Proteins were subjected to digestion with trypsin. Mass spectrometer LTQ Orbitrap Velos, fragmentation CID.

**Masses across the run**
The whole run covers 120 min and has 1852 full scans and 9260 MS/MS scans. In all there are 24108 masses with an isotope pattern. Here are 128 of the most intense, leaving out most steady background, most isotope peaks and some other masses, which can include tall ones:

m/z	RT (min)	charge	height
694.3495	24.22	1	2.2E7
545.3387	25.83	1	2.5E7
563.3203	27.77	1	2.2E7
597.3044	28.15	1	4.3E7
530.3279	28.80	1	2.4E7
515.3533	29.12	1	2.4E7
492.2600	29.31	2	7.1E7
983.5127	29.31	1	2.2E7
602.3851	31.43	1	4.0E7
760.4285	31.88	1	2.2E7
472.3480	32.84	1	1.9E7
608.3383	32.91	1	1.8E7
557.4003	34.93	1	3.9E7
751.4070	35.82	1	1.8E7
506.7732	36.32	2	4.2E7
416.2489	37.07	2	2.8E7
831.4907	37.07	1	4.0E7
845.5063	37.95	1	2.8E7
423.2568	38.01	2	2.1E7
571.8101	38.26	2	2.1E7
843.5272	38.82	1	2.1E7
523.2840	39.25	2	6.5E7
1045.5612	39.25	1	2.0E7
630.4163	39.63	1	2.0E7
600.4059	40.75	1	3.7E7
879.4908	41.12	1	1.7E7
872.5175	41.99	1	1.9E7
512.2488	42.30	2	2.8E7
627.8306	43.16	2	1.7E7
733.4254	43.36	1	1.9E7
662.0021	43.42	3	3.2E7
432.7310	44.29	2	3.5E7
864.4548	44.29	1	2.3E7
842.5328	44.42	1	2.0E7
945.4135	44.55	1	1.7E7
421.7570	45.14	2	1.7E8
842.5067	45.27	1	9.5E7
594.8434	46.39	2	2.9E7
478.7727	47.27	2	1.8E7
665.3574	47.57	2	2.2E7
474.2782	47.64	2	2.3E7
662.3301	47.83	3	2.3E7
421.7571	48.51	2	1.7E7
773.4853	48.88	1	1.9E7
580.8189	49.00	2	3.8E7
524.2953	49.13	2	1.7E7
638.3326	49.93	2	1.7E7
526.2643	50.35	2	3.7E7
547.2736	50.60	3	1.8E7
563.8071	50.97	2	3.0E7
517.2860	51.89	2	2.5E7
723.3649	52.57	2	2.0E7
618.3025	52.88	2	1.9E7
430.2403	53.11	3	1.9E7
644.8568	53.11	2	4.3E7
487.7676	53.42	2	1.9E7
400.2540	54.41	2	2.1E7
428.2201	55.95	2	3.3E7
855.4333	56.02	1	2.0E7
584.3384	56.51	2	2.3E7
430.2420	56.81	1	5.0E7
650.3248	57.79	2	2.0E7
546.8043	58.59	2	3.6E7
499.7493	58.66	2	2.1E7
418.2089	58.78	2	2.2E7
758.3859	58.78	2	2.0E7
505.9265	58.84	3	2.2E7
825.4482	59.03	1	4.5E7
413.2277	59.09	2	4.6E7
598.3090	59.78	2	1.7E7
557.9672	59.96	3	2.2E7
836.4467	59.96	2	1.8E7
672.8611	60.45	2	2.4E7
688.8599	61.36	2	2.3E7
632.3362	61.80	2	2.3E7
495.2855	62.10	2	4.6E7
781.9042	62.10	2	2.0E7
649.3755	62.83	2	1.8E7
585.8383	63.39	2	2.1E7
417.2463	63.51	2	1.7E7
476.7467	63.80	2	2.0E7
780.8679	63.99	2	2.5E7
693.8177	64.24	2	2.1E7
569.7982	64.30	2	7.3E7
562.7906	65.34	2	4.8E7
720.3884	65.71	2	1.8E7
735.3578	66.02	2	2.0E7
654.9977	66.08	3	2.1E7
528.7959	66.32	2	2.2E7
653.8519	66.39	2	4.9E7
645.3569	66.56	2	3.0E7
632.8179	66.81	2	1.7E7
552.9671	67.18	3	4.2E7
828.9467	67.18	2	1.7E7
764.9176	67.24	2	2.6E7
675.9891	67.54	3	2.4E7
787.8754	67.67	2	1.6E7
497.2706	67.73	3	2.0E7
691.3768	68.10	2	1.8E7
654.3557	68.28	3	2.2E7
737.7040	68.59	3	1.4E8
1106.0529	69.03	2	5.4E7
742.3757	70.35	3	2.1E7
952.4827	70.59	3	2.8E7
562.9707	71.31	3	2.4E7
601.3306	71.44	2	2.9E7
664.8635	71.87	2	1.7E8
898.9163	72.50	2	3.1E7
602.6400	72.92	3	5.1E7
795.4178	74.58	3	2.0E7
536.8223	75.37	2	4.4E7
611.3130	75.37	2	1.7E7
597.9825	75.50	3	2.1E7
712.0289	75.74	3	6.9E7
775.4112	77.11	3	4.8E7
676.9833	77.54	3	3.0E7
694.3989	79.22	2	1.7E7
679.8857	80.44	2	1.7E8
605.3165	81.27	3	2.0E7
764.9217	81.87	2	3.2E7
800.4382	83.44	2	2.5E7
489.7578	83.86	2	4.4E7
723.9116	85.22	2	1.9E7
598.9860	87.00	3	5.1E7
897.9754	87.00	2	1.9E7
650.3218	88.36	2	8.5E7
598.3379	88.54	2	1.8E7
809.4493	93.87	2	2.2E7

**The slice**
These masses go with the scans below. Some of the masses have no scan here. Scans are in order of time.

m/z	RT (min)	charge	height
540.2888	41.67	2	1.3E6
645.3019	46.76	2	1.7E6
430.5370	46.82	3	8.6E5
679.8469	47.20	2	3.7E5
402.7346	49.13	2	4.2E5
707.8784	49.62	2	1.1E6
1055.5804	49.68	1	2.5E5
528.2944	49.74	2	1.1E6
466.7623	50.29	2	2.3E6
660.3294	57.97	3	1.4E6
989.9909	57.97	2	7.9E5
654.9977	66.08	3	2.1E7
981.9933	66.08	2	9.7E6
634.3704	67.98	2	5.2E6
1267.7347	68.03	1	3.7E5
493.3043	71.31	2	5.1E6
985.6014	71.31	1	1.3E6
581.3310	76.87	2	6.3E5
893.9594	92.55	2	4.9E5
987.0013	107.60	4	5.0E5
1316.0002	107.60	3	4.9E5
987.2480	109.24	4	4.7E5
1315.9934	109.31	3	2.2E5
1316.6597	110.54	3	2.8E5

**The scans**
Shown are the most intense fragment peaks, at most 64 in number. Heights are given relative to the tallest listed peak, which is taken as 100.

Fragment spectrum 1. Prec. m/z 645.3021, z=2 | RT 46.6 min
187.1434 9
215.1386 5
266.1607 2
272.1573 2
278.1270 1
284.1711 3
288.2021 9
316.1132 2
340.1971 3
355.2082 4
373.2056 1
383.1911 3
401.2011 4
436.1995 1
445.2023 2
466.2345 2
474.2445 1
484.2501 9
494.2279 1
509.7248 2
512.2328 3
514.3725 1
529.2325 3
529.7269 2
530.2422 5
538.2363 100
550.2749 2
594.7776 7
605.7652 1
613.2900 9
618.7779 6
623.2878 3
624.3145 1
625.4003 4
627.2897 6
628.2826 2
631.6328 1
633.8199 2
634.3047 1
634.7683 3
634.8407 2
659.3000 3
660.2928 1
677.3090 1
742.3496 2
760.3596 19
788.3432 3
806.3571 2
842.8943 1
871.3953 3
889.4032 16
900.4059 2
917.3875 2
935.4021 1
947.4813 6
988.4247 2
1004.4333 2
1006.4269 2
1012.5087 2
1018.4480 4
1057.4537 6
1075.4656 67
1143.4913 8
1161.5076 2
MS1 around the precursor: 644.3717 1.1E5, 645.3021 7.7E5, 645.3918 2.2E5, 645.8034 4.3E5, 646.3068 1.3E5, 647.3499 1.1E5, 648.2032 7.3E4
Leading candidate: TIGEEFQ(deam)EAHK 99%
What each peak is: 187.1434 = a2, 215.1386 = b2, 266.1607 = y2-H2O, 272.1573 = b3, 284.1711 = y2, 316.1132 = GEE internal, 355.2082 = y3, 373.2056 = a4, 383.1911 = b4-H2O, 401.2011 = b4, 436.1995 = y7-H2O^2, 445.2023 = y7^2, 466.2345 = y4-H2O, 484.2501 = y4, 509.7248 = y8^2, 512.2328 = b5-H2O, 529.2325 = y9-H2O^2, 529.7269 = y9-NH3^2, 530.2422 = b5, 538.2363 = y9^2, 594.7776 = y10^2, 613.2900 = y5, 659.3000 = b6-H2O, 677.3090 = b6, 742.3496 = y6-H2O, 760.3596 = y6, 788.3432 = b7-H2O, 806.3571 = b7, 871.3953 = y7-H2O, 889.4032 = y7, 917.3875 = b8-H2O, 935.4021 = b8, 988.4247 = b9-H2O, 1006.4269 = b9, 1018.4480 = y8, 1057.4537 = y9-H2O, 1075.4656 = y9, 1143.4913 = b10

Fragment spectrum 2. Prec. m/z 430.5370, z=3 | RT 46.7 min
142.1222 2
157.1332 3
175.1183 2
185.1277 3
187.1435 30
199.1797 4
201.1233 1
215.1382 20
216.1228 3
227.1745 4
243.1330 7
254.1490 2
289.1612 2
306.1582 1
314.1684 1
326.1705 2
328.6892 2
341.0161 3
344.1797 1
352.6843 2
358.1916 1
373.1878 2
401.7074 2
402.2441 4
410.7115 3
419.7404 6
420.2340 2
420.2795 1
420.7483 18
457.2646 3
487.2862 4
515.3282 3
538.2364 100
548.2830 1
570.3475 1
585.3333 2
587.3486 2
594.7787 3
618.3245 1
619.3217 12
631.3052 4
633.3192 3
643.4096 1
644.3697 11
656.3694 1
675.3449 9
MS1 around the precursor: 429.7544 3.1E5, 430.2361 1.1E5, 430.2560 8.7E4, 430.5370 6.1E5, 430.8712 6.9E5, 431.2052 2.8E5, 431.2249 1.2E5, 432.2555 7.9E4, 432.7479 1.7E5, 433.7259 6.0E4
Leading candidate: no reliable match

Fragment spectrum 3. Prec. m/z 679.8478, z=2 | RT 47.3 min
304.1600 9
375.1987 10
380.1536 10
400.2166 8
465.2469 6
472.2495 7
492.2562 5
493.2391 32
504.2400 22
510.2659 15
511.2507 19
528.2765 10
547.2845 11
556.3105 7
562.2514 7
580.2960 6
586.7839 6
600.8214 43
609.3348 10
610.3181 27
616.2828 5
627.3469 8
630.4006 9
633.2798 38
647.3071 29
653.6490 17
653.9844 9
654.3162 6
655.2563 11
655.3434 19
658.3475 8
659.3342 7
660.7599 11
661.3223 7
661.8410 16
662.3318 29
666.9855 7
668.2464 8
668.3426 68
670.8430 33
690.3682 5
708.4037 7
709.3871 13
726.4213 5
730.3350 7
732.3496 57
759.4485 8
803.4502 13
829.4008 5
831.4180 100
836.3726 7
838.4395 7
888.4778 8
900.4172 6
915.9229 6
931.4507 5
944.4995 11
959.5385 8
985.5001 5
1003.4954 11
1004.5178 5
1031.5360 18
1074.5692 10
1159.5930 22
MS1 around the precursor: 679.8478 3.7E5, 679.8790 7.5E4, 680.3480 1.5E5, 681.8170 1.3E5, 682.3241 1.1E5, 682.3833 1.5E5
Leading candidate: QAQSIVVEEAER 99%
What each peak is: 304.1600 = y2, 375.1987 = y3, 400.2166 = AQSI internal, 504.2400 = y4, 510.2659 = b5-H2O, 511.2507 = b5-NH3, 528.2765 = b5, 580.2960 = y10^2, 609.3348 = b6-H2O, 610.3181 = b6-NH3, 627.3469 = b6, 633.2798 = y5, 670.8430 = prec-H2O^2, 708.4037 = b7-H2O, 709.3871 = b7-NH3, 726.4213 = b7, 732.3496 = y6, 831.4180 = y7, 838.4395 = b8-NH3, 944.4995 = y8, 1031.5360 = y9, 1159.5930 = y10

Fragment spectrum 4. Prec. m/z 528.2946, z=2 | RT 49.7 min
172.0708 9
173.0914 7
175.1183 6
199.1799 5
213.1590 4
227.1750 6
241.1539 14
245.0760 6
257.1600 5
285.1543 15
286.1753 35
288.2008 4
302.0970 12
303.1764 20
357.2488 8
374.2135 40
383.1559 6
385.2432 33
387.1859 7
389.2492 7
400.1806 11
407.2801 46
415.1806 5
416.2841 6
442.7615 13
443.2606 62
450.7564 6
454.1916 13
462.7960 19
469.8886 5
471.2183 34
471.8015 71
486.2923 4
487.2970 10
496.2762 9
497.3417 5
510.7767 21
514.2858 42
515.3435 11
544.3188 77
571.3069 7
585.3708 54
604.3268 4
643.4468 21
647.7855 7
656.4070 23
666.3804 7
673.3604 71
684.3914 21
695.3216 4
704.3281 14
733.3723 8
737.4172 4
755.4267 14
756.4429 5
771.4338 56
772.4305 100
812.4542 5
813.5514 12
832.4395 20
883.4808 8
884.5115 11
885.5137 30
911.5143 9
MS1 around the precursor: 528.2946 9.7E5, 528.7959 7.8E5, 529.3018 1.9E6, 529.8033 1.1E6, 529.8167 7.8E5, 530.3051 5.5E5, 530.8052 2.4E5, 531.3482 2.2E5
Leading candidate: GNIDAPVTIR 99%
What each peak is: 172.0708 = b2, 175.1183 = y1, 257.1600 = a3, 285.1543 = b3, 288.2008 = y2, 383.1559 = b4-NH3, 389.2492 = y3, 400.1806 = b4, 442.7615 = y8^2, 454.1916 = b5-NH3, 471.2183 = b5, 585.3708 = y5, 656.4070 = y6, 771.4338 = y7, 884.5115 = y8

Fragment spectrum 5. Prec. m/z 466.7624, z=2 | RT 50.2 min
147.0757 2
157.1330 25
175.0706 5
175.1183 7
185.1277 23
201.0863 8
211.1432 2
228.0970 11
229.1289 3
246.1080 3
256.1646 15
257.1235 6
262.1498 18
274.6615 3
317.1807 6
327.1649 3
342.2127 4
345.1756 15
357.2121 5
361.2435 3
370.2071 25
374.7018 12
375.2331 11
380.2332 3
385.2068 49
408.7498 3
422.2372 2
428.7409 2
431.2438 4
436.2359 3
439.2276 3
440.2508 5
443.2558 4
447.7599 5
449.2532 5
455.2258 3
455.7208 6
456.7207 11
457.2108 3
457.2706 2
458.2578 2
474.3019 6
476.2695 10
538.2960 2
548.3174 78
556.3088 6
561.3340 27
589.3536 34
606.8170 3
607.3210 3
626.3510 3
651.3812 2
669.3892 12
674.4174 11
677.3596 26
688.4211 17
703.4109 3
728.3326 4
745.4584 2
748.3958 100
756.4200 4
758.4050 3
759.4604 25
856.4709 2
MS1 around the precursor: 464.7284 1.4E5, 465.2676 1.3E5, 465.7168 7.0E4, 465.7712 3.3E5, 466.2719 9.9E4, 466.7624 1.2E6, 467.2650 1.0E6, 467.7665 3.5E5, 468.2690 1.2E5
Leading candidate: ALAEPYIR 95%
What each peak is: 157.1330 = a2, 175.1183 = y1, 185.1277 = b2, 201.0863 = AE internal, 256.1646 = b3, 274.6615 = y4^2, 357.2121 = a4, 374.7018 = y6^2, 385.2068 = b4, 422.2372 = y7-H2O^2, 431.2438 = y7^2, 548.3174 = y4, 677.3596 = y5, 748.3958 = y6, 758.4050 = b7

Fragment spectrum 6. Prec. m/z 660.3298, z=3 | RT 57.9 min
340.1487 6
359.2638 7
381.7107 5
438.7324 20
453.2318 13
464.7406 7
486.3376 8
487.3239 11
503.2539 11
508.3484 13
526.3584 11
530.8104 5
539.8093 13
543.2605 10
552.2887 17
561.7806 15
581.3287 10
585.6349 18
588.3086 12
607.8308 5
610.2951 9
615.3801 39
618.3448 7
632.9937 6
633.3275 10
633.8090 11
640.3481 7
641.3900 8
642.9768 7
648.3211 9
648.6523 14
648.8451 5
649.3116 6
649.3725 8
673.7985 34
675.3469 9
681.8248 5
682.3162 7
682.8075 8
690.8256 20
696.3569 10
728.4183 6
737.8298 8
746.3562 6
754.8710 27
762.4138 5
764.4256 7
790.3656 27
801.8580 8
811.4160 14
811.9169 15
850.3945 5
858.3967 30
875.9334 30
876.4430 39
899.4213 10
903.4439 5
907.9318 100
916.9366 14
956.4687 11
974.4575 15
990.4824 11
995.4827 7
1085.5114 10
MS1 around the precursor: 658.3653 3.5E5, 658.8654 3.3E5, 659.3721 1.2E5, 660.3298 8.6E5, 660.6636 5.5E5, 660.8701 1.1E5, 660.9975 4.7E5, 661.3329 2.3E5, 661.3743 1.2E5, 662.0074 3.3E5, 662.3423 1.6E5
Leading candidate: EVELKDPYENM(ox)GAQLVK 99%
What each peak is: 340.1487 = b3-H2O, 359.2638 = y3, 381.7107 = y7^2, 438.7324 = y8^2, 453.2318 = b4-H2O, 487.3239 = y4, 503.2539 = y9^2, 543.2605 = b9-H2O^2, 581.3287 = b5-H2O, 615.3801 = y6, 673.7985 = b11-H2O^2, 681.8248 = y12-H2O^2, 682.3162 = y12-NH3^2, 682.8075 = b11^2, 690.8256 = y12^2, 696.3569 = b6-H2O, 737.8298 = b13-H2O^2, 746.3562 = y13-NH3^2, 754.8710 = y13^2, 762.4138 = y7, 801.8580 = b14-H2O^2, 811.4160 = b7, 858.3967 = b15-H2O^2, 875.9334 = y15^2, 876.4430 = y15^2 isotope, 907.9318 = b16-H2O^2, 916.9366 = b16^2, 956.4687 = b8-H2O, 1085.5114 = b9-H2O

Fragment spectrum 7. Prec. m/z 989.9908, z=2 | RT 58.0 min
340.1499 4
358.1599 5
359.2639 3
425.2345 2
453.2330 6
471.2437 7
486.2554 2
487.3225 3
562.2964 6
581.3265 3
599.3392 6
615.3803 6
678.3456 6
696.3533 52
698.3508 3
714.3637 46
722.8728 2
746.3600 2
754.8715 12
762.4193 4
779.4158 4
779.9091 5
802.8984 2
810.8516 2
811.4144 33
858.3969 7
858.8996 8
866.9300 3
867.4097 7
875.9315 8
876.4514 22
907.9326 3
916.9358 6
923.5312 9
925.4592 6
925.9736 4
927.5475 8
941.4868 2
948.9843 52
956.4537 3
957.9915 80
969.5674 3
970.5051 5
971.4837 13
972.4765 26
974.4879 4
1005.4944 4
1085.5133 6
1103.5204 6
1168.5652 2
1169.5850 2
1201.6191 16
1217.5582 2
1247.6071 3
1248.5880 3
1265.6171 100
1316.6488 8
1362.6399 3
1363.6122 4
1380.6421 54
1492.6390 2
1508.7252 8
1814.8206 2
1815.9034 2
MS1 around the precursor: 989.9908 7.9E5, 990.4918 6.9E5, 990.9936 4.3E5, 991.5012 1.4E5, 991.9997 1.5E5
The same neutral mass as scan 6, in a different charge state and at about the same time. Recurring here: scan 6's b7, b16^2, y3, y4, y6, y7, y13^2 and y15^2.
Leading candidate: EVELKDPYENM(ox)GAQLVK 99%
What each peak is: 340.1499 = b3-H2O, 358.1599 = b3, 359.2639 = y3, 453.2330 = b4-H2O, 471.2437 = b4, 486.2554 = ELKD internal, 487.3225 = y4, 581.3265 = b5-H2O, 599.3392 = b5, 615.3803 = y6, 696.3533 = b6-H2O, 714.3637 = b6, 722.8728 = y13-CH4SO^2, 746.3600 = y13-NH3^2, 754.8715 = y13^2, 762.4193 = y7, 802.8984 = y14-NH3^2, 810.8516 = b14^2, 811.4144 = b7, 858.3969 = b15-H2O^2, 858.8996 = b15-NH3^2, 866.9300 = y15-H2O^2, 867.4097 = b15^2, 875.9315 = y15^2, 876.4514 = y8, 907.9326 = b16-H2O^2, 916.9358 = b16^2, 925.4592 = y16^2, 956.4537 = b8-H2O, 957.9915 = prec-CH4SO^2, 974.4879 = b8, 1005.4944 = y9, 1085.5133 = b9-H2O, 1103.5204 = b9, 1168.5652 = y10, 1201.6191 = y11-CH4SO, 1217.5582 = b10, 1247.6071 = y11-H2O, 1248.5880 = y11-NH3, 1265.6171 = y11, 1316.6488 = y12-CH4SO, 1362.6399 = y12-H2O, 1363.6122 = y12-NH3, 1380.6421 = y12, 1492.6390 = b13, 1508.7252 = y13

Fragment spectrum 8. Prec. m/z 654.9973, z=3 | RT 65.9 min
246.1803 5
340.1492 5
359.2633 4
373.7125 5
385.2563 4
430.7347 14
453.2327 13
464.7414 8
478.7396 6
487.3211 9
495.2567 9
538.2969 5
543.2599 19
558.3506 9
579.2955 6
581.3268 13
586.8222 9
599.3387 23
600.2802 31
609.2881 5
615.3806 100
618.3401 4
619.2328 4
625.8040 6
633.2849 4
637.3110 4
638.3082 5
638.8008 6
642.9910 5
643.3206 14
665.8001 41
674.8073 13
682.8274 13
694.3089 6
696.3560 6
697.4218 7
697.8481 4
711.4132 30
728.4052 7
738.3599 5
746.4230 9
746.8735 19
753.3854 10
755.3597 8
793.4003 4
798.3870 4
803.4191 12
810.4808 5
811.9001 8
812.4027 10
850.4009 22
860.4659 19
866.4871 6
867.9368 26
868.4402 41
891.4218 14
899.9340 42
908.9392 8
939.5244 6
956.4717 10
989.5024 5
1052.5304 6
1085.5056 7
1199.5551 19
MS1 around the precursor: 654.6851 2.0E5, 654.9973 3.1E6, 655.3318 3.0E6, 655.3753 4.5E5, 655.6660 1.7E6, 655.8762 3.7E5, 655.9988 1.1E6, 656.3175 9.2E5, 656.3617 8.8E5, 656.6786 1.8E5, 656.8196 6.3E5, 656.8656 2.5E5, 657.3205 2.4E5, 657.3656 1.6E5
Relative to scan 7, the neutral mass is about 16.00 Da lighter. Shared peaks include scan 7's b5, y3, y4 and y6. Shifted by that mass, divided by the ion's charge: scan 7's b16^2 to 908.9392, y7 to 746.4230, y8 to 860.4659, y9 to 989.5024, y13^2 to 746.8735.
Leading candidate: EVELKDPYENMGAQLVK 99%
What each peak is: 246.1803 = y2, 340.1492 = b3-H2O, 359.2633 = y3, 373.7125 = y7^2, 430.7347 = y8^2, 453.2327 = b4-H2O, 478.7396 = b8-H2O^2, 487.3211 = y4, 495.2567 = y9^2, 543.2599 = b9-H2O^2, 581.3268 = b5-H2O, 599.3387 = b5, 600.2802 = b10-H2O^2, 609.2881 = b10^2, 615.3806 = y6, 665.8001 = b11-H2O^2, 674.8073 = b11^2, 682.8274 = y12^2, 694.3089 = b12-H2O^2, 696.3560 = b6-H2O, 738.3599 = y13-NH3^2, 746.4230 = y7, 746.8735 = y13^2, 793.4003 = b7-H2O, 803.4191 = y14^2, 850.4009 = b15-H2O^2, 860.4659 = y8, 867.9368 = y15^2, 868.4402 = y15^2 isotope, 899.9340 = b16-H2O^2, 908.9392 = b16^2, 956.4717 = b8-H2O, 989.5024 = y9, 1085.5056 = b9-H2O, 1199.5551 = b10-H2O

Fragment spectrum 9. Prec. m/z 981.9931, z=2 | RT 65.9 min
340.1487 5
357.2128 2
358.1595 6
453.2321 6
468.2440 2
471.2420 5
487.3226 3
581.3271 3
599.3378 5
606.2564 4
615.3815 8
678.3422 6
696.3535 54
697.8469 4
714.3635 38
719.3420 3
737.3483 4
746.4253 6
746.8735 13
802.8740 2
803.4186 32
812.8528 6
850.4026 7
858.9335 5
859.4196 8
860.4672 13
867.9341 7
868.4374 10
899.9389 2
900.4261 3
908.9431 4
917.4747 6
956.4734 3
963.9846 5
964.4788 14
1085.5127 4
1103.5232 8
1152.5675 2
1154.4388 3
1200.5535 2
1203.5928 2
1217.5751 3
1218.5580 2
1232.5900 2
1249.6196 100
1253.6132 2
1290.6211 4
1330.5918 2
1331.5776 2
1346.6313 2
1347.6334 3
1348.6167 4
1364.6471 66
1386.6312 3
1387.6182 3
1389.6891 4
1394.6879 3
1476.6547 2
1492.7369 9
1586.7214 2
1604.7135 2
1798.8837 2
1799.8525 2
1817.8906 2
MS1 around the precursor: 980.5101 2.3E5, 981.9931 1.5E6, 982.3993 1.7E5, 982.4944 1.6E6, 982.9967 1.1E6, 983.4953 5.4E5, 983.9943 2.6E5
The same neutral mass as scan 8, at another charge and at about the same time. The peaks in common include scan 8's b16^2, y4, y6, y7, y8, y13^2, y14^2 and y15^2.
Leading candidate: EVELKDPYENMGAQLVK 99%
What each peak is: 340.1487 = b3-H2O, 357.2128 = LKD internal, 358.1595 = b3, 453.2321 = b4-H2O, 471.2420 = b4, 487.3226 = y4, 581.3271 = b5-H2O, 599.3378 = b5, 615.3815 = y6, 696.3535 = b6-H2O, 714.3635 = b6, 746.4253 = y7, 746.8735 = y13^2, 802.8740 = b14^2, 803.4186 = y14^2, 850.4026 = b15-H2O^2, 858.9335 = y15-H2O^2, 859.4196 = b15^2, 860.4672 = y8, 867.9341 = y15^2, 868.4374 = y15^2 isotope, 899.9389 = b16-H2O^2, 900.4261 = b16-NH3^2, 908.9431 = b16^2, 917.4747 = y16^2, 956.4734 = b8-H2O, 1085.5127 = b9-H2O, 1103.5232 = b9, 1152.5675 = y10, 1200.5535 = b10-NH3, 1217.5751 = b10, 1232.5900 = y11-NH3, 1249.6196 = y11, 1330.5918 = b11-H2O, 1331.5776 = b11-NH3, 1346.6313 = y12-H2O, 1347.6334 = y12-NH3, 1348.6167 = b11, 1364.6471 = y12, 1387.6182 = b12-H2O, 1476.6547 = b13, 1492.7369 = y13, 1586.7214 = b14-H2O, 1604.7135 = b14, 1798.8837 = b16-H2O, 1799.8525 = b16-NH3

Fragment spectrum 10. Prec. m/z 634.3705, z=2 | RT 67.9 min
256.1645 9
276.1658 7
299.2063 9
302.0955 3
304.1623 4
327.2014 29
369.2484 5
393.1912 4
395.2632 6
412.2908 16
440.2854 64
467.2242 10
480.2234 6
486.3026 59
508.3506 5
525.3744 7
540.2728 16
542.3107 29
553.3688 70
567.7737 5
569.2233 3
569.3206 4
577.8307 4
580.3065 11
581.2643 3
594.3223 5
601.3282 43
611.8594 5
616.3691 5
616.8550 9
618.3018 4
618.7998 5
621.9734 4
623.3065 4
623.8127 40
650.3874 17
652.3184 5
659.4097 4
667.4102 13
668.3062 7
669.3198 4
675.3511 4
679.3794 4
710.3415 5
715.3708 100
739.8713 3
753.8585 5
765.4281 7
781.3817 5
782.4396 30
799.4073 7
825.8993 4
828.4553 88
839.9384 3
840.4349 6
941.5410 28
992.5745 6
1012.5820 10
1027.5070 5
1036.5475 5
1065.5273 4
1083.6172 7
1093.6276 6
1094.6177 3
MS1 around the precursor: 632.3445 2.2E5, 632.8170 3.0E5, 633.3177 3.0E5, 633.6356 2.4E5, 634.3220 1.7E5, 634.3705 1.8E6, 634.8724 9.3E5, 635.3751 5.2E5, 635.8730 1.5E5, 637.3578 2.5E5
Leading candidate: IAAALLNDPLTR 99%
What each peak is: 256.1645 = b3, 276.1658 = y2, 299.2063 = a4, 327.2014 = b4, 369.2484 = AALL internal, 412.2908 = a5, 440.2854 = b5, 486.3026 = y4, 525.3744 = a6, 542.3107 = y10^2, 553.3688 = b6, 569.3206 = y11-NH3^2, 577.8307 = y11^2, 601.3282 = y5, 650.3874 = b7-NH3, 667.4102 = b7, 715.3708 = y6, 782.4396 = b8, 828.4553 = y7, 941.5410 = y8, 992.5745 = b10, 1012.5820 = y9, 1083.6172 = y10, 1093.6276 = b11

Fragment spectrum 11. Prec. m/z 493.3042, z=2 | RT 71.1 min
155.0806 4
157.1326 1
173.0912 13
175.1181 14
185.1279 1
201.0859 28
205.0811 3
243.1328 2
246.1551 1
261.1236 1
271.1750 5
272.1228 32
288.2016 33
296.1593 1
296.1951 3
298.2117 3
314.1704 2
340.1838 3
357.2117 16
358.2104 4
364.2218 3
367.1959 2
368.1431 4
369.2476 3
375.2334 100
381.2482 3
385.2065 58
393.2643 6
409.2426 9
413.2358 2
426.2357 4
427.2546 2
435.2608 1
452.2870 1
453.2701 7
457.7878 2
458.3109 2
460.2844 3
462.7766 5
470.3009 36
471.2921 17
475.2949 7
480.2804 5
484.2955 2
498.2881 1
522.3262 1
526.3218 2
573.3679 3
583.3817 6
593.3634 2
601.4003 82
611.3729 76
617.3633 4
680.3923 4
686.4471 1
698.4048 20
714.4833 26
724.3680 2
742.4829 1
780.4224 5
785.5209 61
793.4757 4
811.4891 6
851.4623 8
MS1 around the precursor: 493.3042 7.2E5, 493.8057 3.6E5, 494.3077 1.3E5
Leading candidate: AEALLLSLR 99%
What each peak is: 157.1326 = AL-CO internal, 173.0912 = a2, 175.1181 = y1, 185.1279 = AL internal, 201.0859 = b2, 271.1750 = y2-NH3, 272.1228 = b3, 288.2016 = y2, 296.1593 = EAL-H2O internal, 298.2117 = ALL internal, 314.1704 = EAL internal, 357.2117 = a4, 358.2104 = y3-NH3, 367.1959 = b4-H2O, 375.2334 = y3, 385.2065 = b4, 393.2643 = y7^2, 427.2546 = EALL internal, 457.7878 = y8^2, 471.2921 = y4-NH3, 480.2804 = b5-H2O, 484.2955 = prec-H2O^2, 498.2881 = b5, 583.3817 = a6, 593.3634 = b6-H2O, 601.4003 = y5, 611.3729 = b6, 680.3923 = b7-H2O, 698.4048 = b7, 714.4833 = y6, 785.5209 = y7, 793.4757 = b8-H2O, 811.4891 = b8

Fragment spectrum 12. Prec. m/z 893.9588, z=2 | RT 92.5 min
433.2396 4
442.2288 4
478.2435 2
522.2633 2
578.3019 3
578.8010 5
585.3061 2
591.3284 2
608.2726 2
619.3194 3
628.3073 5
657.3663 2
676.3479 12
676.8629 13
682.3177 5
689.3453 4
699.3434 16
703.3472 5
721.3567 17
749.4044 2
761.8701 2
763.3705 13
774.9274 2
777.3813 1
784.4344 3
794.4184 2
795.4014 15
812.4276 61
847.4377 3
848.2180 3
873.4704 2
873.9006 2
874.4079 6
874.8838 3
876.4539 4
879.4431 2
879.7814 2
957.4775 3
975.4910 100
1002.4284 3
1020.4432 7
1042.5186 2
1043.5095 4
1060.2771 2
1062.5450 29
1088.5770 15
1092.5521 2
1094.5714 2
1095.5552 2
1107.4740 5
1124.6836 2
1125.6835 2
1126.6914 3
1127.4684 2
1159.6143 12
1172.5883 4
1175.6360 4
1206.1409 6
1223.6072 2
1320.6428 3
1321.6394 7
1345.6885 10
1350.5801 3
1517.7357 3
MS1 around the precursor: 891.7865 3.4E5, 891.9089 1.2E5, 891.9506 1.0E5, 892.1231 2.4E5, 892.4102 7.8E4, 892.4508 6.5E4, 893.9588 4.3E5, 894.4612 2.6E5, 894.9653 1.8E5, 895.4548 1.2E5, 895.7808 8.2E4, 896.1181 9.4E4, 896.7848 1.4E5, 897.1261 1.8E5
Leading candidate: NIDVWAIPEGTLMATR 99%
What each peak is: 442.2288 = b4, 478.2435 = y4, 591.3284 = y5, 628.3073 = b5, 682.3177 = b6-NH3, 699.3434 = b6, 749.4044 = y7, 784.4344 = a7, 794.4184 = b7-H2O, 795.4014 = b7-NH3, 812.4276 = b7, 957.4775 = y9-H2O, 975.4910 = y9, 1088.5770 = y10, 1095.5552 = b10, 1159.6143 = y11, 1345.6885 = y12

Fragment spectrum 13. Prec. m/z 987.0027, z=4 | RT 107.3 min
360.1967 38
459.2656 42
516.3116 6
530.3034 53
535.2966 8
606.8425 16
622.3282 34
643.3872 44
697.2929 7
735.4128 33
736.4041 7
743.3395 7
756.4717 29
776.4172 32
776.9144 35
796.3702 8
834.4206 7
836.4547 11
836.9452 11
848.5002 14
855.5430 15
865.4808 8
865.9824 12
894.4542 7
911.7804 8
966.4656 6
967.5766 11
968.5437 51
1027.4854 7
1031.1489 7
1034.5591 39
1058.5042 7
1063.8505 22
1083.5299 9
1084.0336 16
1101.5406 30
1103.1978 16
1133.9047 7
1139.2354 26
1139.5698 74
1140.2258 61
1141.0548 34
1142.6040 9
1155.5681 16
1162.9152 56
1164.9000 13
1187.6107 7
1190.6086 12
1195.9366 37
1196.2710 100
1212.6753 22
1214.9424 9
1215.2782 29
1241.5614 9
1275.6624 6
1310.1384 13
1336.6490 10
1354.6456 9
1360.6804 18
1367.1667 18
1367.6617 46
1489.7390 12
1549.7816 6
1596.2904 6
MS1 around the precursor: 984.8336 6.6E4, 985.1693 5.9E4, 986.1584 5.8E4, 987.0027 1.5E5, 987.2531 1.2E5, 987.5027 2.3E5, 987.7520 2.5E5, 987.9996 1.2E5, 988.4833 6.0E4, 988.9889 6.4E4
Leading candidate: LLEAIPEKEVEDFHSAEDLLDPQNPMEVLLAVGQR 90%
What each peak is: 360.1967 = y3, 459.2656 = y4, 530.3034 = y5, 606.8425 = y11^2, 643.3872 = y6, 697.2929 = PQNPME internal, 756.4717 = y7, 776.4172 = y14^2, 776.9144 = y14^2 isotope, 855.5430 = y8, 911.7804 = b24^3, 1063.8505 = b28^3, 1083.5299 = b19^2, 1084.0336 = b19^2 isotope, 1101.5406 = b29^3, 1139.2354 = b30^3, 1139.5698 = y21-NH3^2, 1162.9152 = b31^3, 1195.9366 = b32^3, 1196.2710 = b32^3 isotope, 1212.6753 = y11, 1214.9424 = b33^3, 1215.2782 = b33^3 isotope, 1310.1384 = b23^2, 1367.1667 = b24^2, 1367.6617 = b24^2 isotope

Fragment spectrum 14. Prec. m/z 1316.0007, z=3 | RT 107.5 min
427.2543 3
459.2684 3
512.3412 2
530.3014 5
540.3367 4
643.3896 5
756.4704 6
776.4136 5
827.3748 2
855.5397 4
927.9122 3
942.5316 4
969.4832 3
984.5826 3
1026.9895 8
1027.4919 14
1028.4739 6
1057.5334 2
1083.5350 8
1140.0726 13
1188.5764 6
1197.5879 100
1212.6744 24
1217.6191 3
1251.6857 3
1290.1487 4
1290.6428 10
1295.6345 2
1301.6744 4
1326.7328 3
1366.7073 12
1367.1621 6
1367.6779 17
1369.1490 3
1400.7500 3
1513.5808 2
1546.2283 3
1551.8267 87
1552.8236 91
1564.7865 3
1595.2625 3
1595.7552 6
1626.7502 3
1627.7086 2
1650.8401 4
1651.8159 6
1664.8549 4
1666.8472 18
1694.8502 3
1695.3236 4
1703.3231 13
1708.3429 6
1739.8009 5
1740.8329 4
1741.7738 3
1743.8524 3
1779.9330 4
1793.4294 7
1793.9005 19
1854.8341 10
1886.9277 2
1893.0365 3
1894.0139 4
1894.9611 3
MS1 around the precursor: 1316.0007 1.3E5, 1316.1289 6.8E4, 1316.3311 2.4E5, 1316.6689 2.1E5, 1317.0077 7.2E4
Leading candidate: LLEAIPEKEVEDFHSAEDLLDPQNPMEVLLAVGQR at M+1 99%
What each peak is: 427.2543 = b4, 459.2684 = y4, 512.3412 = a5, 530.3014 = y5, 540.3367 = b5, 643.3896 = y6, 756.4704 = y7, 776.4136 = y14^2, 855.5397 = y8, 969.4832 = b17^2, 984.5826 = y9, 1026.9895 = b18^2, 1027.4919 = b18^2 isotope, 1083.5350 = b19^2, 1140.0726 = b20^2, 1188.5764 = b21-H2O^2, 1197.5879 = b21^2, 1212.6744 = y11, 1251.6857 = b11, 1290.1487 = y23^2, 1290.6428 = y23^2 isotope, 1326.7328 = y12, 1366.7073 = b12, 1367.1621 = b24^2, 1551.8267 = y14, 1552.8236 = y14 isotope, 1595.2625 = b28^2, 1595.7552 = b28^2 isotope, 1650.8401 = b14, 1651.8159 = b29^2, 1666.8472 = y15, 1694.8502 = y30-NH3^2, 1703.3231 = y30^2, 1708.3429 = b30^2, 1743.8524 = b31^2, 1779.9330 = y16, 1793.4294 = b32^2, 1893.0365 = y17

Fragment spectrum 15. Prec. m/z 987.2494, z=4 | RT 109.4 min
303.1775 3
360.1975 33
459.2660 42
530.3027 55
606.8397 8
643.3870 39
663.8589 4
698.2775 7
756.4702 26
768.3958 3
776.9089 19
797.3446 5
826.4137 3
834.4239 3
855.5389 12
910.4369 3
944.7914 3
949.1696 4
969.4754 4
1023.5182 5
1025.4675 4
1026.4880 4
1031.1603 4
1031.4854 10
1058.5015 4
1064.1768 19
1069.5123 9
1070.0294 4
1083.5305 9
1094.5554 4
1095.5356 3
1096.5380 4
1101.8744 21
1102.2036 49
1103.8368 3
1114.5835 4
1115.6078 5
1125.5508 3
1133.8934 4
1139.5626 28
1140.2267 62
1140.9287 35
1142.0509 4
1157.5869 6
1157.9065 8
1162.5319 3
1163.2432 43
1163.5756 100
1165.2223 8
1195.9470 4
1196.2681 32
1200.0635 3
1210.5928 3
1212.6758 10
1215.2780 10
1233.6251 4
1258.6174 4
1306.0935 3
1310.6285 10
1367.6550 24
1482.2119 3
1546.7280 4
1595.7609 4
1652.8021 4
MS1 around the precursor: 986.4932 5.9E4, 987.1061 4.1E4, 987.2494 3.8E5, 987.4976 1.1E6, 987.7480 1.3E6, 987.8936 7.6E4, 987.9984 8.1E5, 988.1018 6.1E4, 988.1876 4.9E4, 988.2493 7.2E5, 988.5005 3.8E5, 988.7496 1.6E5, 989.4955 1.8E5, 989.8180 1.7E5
Compared with scan 13, the neutral mass is about 0.99 Da heavier. Recurring here: that scan's y3, y4, y5, y6, y7, y8, y11 and y11^2. Moved by the same mass, divided by the ion's charge: that scan's b23^2 to 1310.6285, b24^2 to 1367.6550, b28^3 to 1064.1768, b29^3 to 1101.8744, b30^3 to 1139.5626.
Leading candidate: LLEAIPEKEVEDFHSAEDLLDPQ(deam)NPMEVLLAVGQR 85%
What each peak is: 303.1775 = y2, 360.1975 = y3, 459.2660 = y4, 530.3027 = y5, 606.8397 = y11^2, 643.3870 = y6, 663.8589 = y12^2, 698.2775 = PQ(deam)NPME internal, 756.4702 = y7, 768.3958 = y14-NH3^2, 776.9089 = y14^2, 834.4239 = y15^2, 855.5389 = y8, 969.4754 = b17^2, 1031.1603 = b27^3, 1064.1768 = b28^3, 1083.5305 = b19^2, 1096.5380 = y20-NH3^2, 1101.8744 = b29^3, 1102.2036 = b29^3 isotope, 1139.5626 = b30^3, 1163.2432 = b31^3, 1163.5756 = b31^3 isotope, 1196.2681 = b32^3, 1212.6758 = y11, 1215.2780 = b33^3, 1310.6285 = b23^2, 1367.6550 = b24^2, 1595.7609 = b28^2

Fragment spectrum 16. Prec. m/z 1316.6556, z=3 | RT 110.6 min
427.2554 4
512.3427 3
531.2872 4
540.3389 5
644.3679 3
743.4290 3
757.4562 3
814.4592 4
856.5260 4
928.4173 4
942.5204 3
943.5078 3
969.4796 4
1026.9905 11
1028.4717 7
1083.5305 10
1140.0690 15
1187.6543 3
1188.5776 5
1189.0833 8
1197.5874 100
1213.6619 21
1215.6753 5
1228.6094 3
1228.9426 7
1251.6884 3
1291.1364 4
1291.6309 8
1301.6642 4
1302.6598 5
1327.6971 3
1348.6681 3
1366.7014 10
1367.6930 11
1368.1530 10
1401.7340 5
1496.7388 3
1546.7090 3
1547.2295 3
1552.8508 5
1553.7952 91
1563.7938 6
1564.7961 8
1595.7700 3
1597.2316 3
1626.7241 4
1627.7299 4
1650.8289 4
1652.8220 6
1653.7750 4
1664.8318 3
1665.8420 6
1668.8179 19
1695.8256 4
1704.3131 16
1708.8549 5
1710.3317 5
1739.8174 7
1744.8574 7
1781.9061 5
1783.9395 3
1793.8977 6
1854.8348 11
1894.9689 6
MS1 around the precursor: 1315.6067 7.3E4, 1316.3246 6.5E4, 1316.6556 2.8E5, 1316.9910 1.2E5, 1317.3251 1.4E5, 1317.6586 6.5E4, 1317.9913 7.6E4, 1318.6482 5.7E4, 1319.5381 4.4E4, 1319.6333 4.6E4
Leading candidate: LLEAIPEKEVEDFHSAEDLLDPQNPMEVLLAVGQ(deam)R at M+2 80%
What each peak is: 427.2554 = b4, 512.3427 = a5, 531.2872 = y5, 540.3389 = b5, 644.3679 = y6, 757.4562 = y7, 856.5260 = y8, 969.4796 = b17^2, 1026.9905 = b18^2, 1083.5305 = b19^2, 1140.0690 = b20^2, 1188.5776 = b21-H2O^2, 1189.0833 = b21-NH3^2, 1197.5874 = b21^2, 1213.6619 = y11, 1251.6884 = b11, 1327.6971 = y12, 1366.7014 = b12, 1367.6930 = b12 isotope, 1496.7388 = b13-NH3, 1650.8289 = b14

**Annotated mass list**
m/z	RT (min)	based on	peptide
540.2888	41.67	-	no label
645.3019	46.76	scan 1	TIGEEFQ(deam)EAHK
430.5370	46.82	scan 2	no label
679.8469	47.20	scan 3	QAQSIVVEEAER
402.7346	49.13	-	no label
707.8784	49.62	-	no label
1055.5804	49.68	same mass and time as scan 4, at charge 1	GNIDAPVTIR
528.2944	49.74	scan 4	GNIDAPVTIR
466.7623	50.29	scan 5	ALAEPYIR
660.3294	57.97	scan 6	EVELKDPYENM(ox)GAQLVK
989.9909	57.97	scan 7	EVELKDPYENM(ox)GAQLVK
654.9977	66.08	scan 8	EVELKDPYENMGAQLVK
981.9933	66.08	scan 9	EVELKDPYENMGAQLVK
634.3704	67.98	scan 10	IAAALLNDPLTR
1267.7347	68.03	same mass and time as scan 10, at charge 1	IAAALLNDPLTR
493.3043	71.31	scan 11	AEALLLSLR
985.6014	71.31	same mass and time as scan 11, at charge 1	AEALLLSLR
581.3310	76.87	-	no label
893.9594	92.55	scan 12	NIDVWAIPEGTLMATR
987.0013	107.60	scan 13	LLEAIPEKEVEDFHSAEDLLDPQNPMEVLLAVGQR
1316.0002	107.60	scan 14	LLEAIPEKEVEDFHSAEDLLDPQNPMEVLLAVGQR at M+1
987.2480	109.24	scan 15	LLEAIPEKEVEDFHSAEDLLDPQ(deam)NPMEVLLAVGQR
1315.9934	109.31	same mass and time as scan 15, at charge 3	LLEAIPEKEVEDFHSAEDLLDPQ(deam)NPMEVLLAVGQR
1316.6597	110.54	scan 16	LLEAIPEKEVEDFHSAEDLLDPQNPMEVLLAVGQ(deam)R at M+2 (uncertain)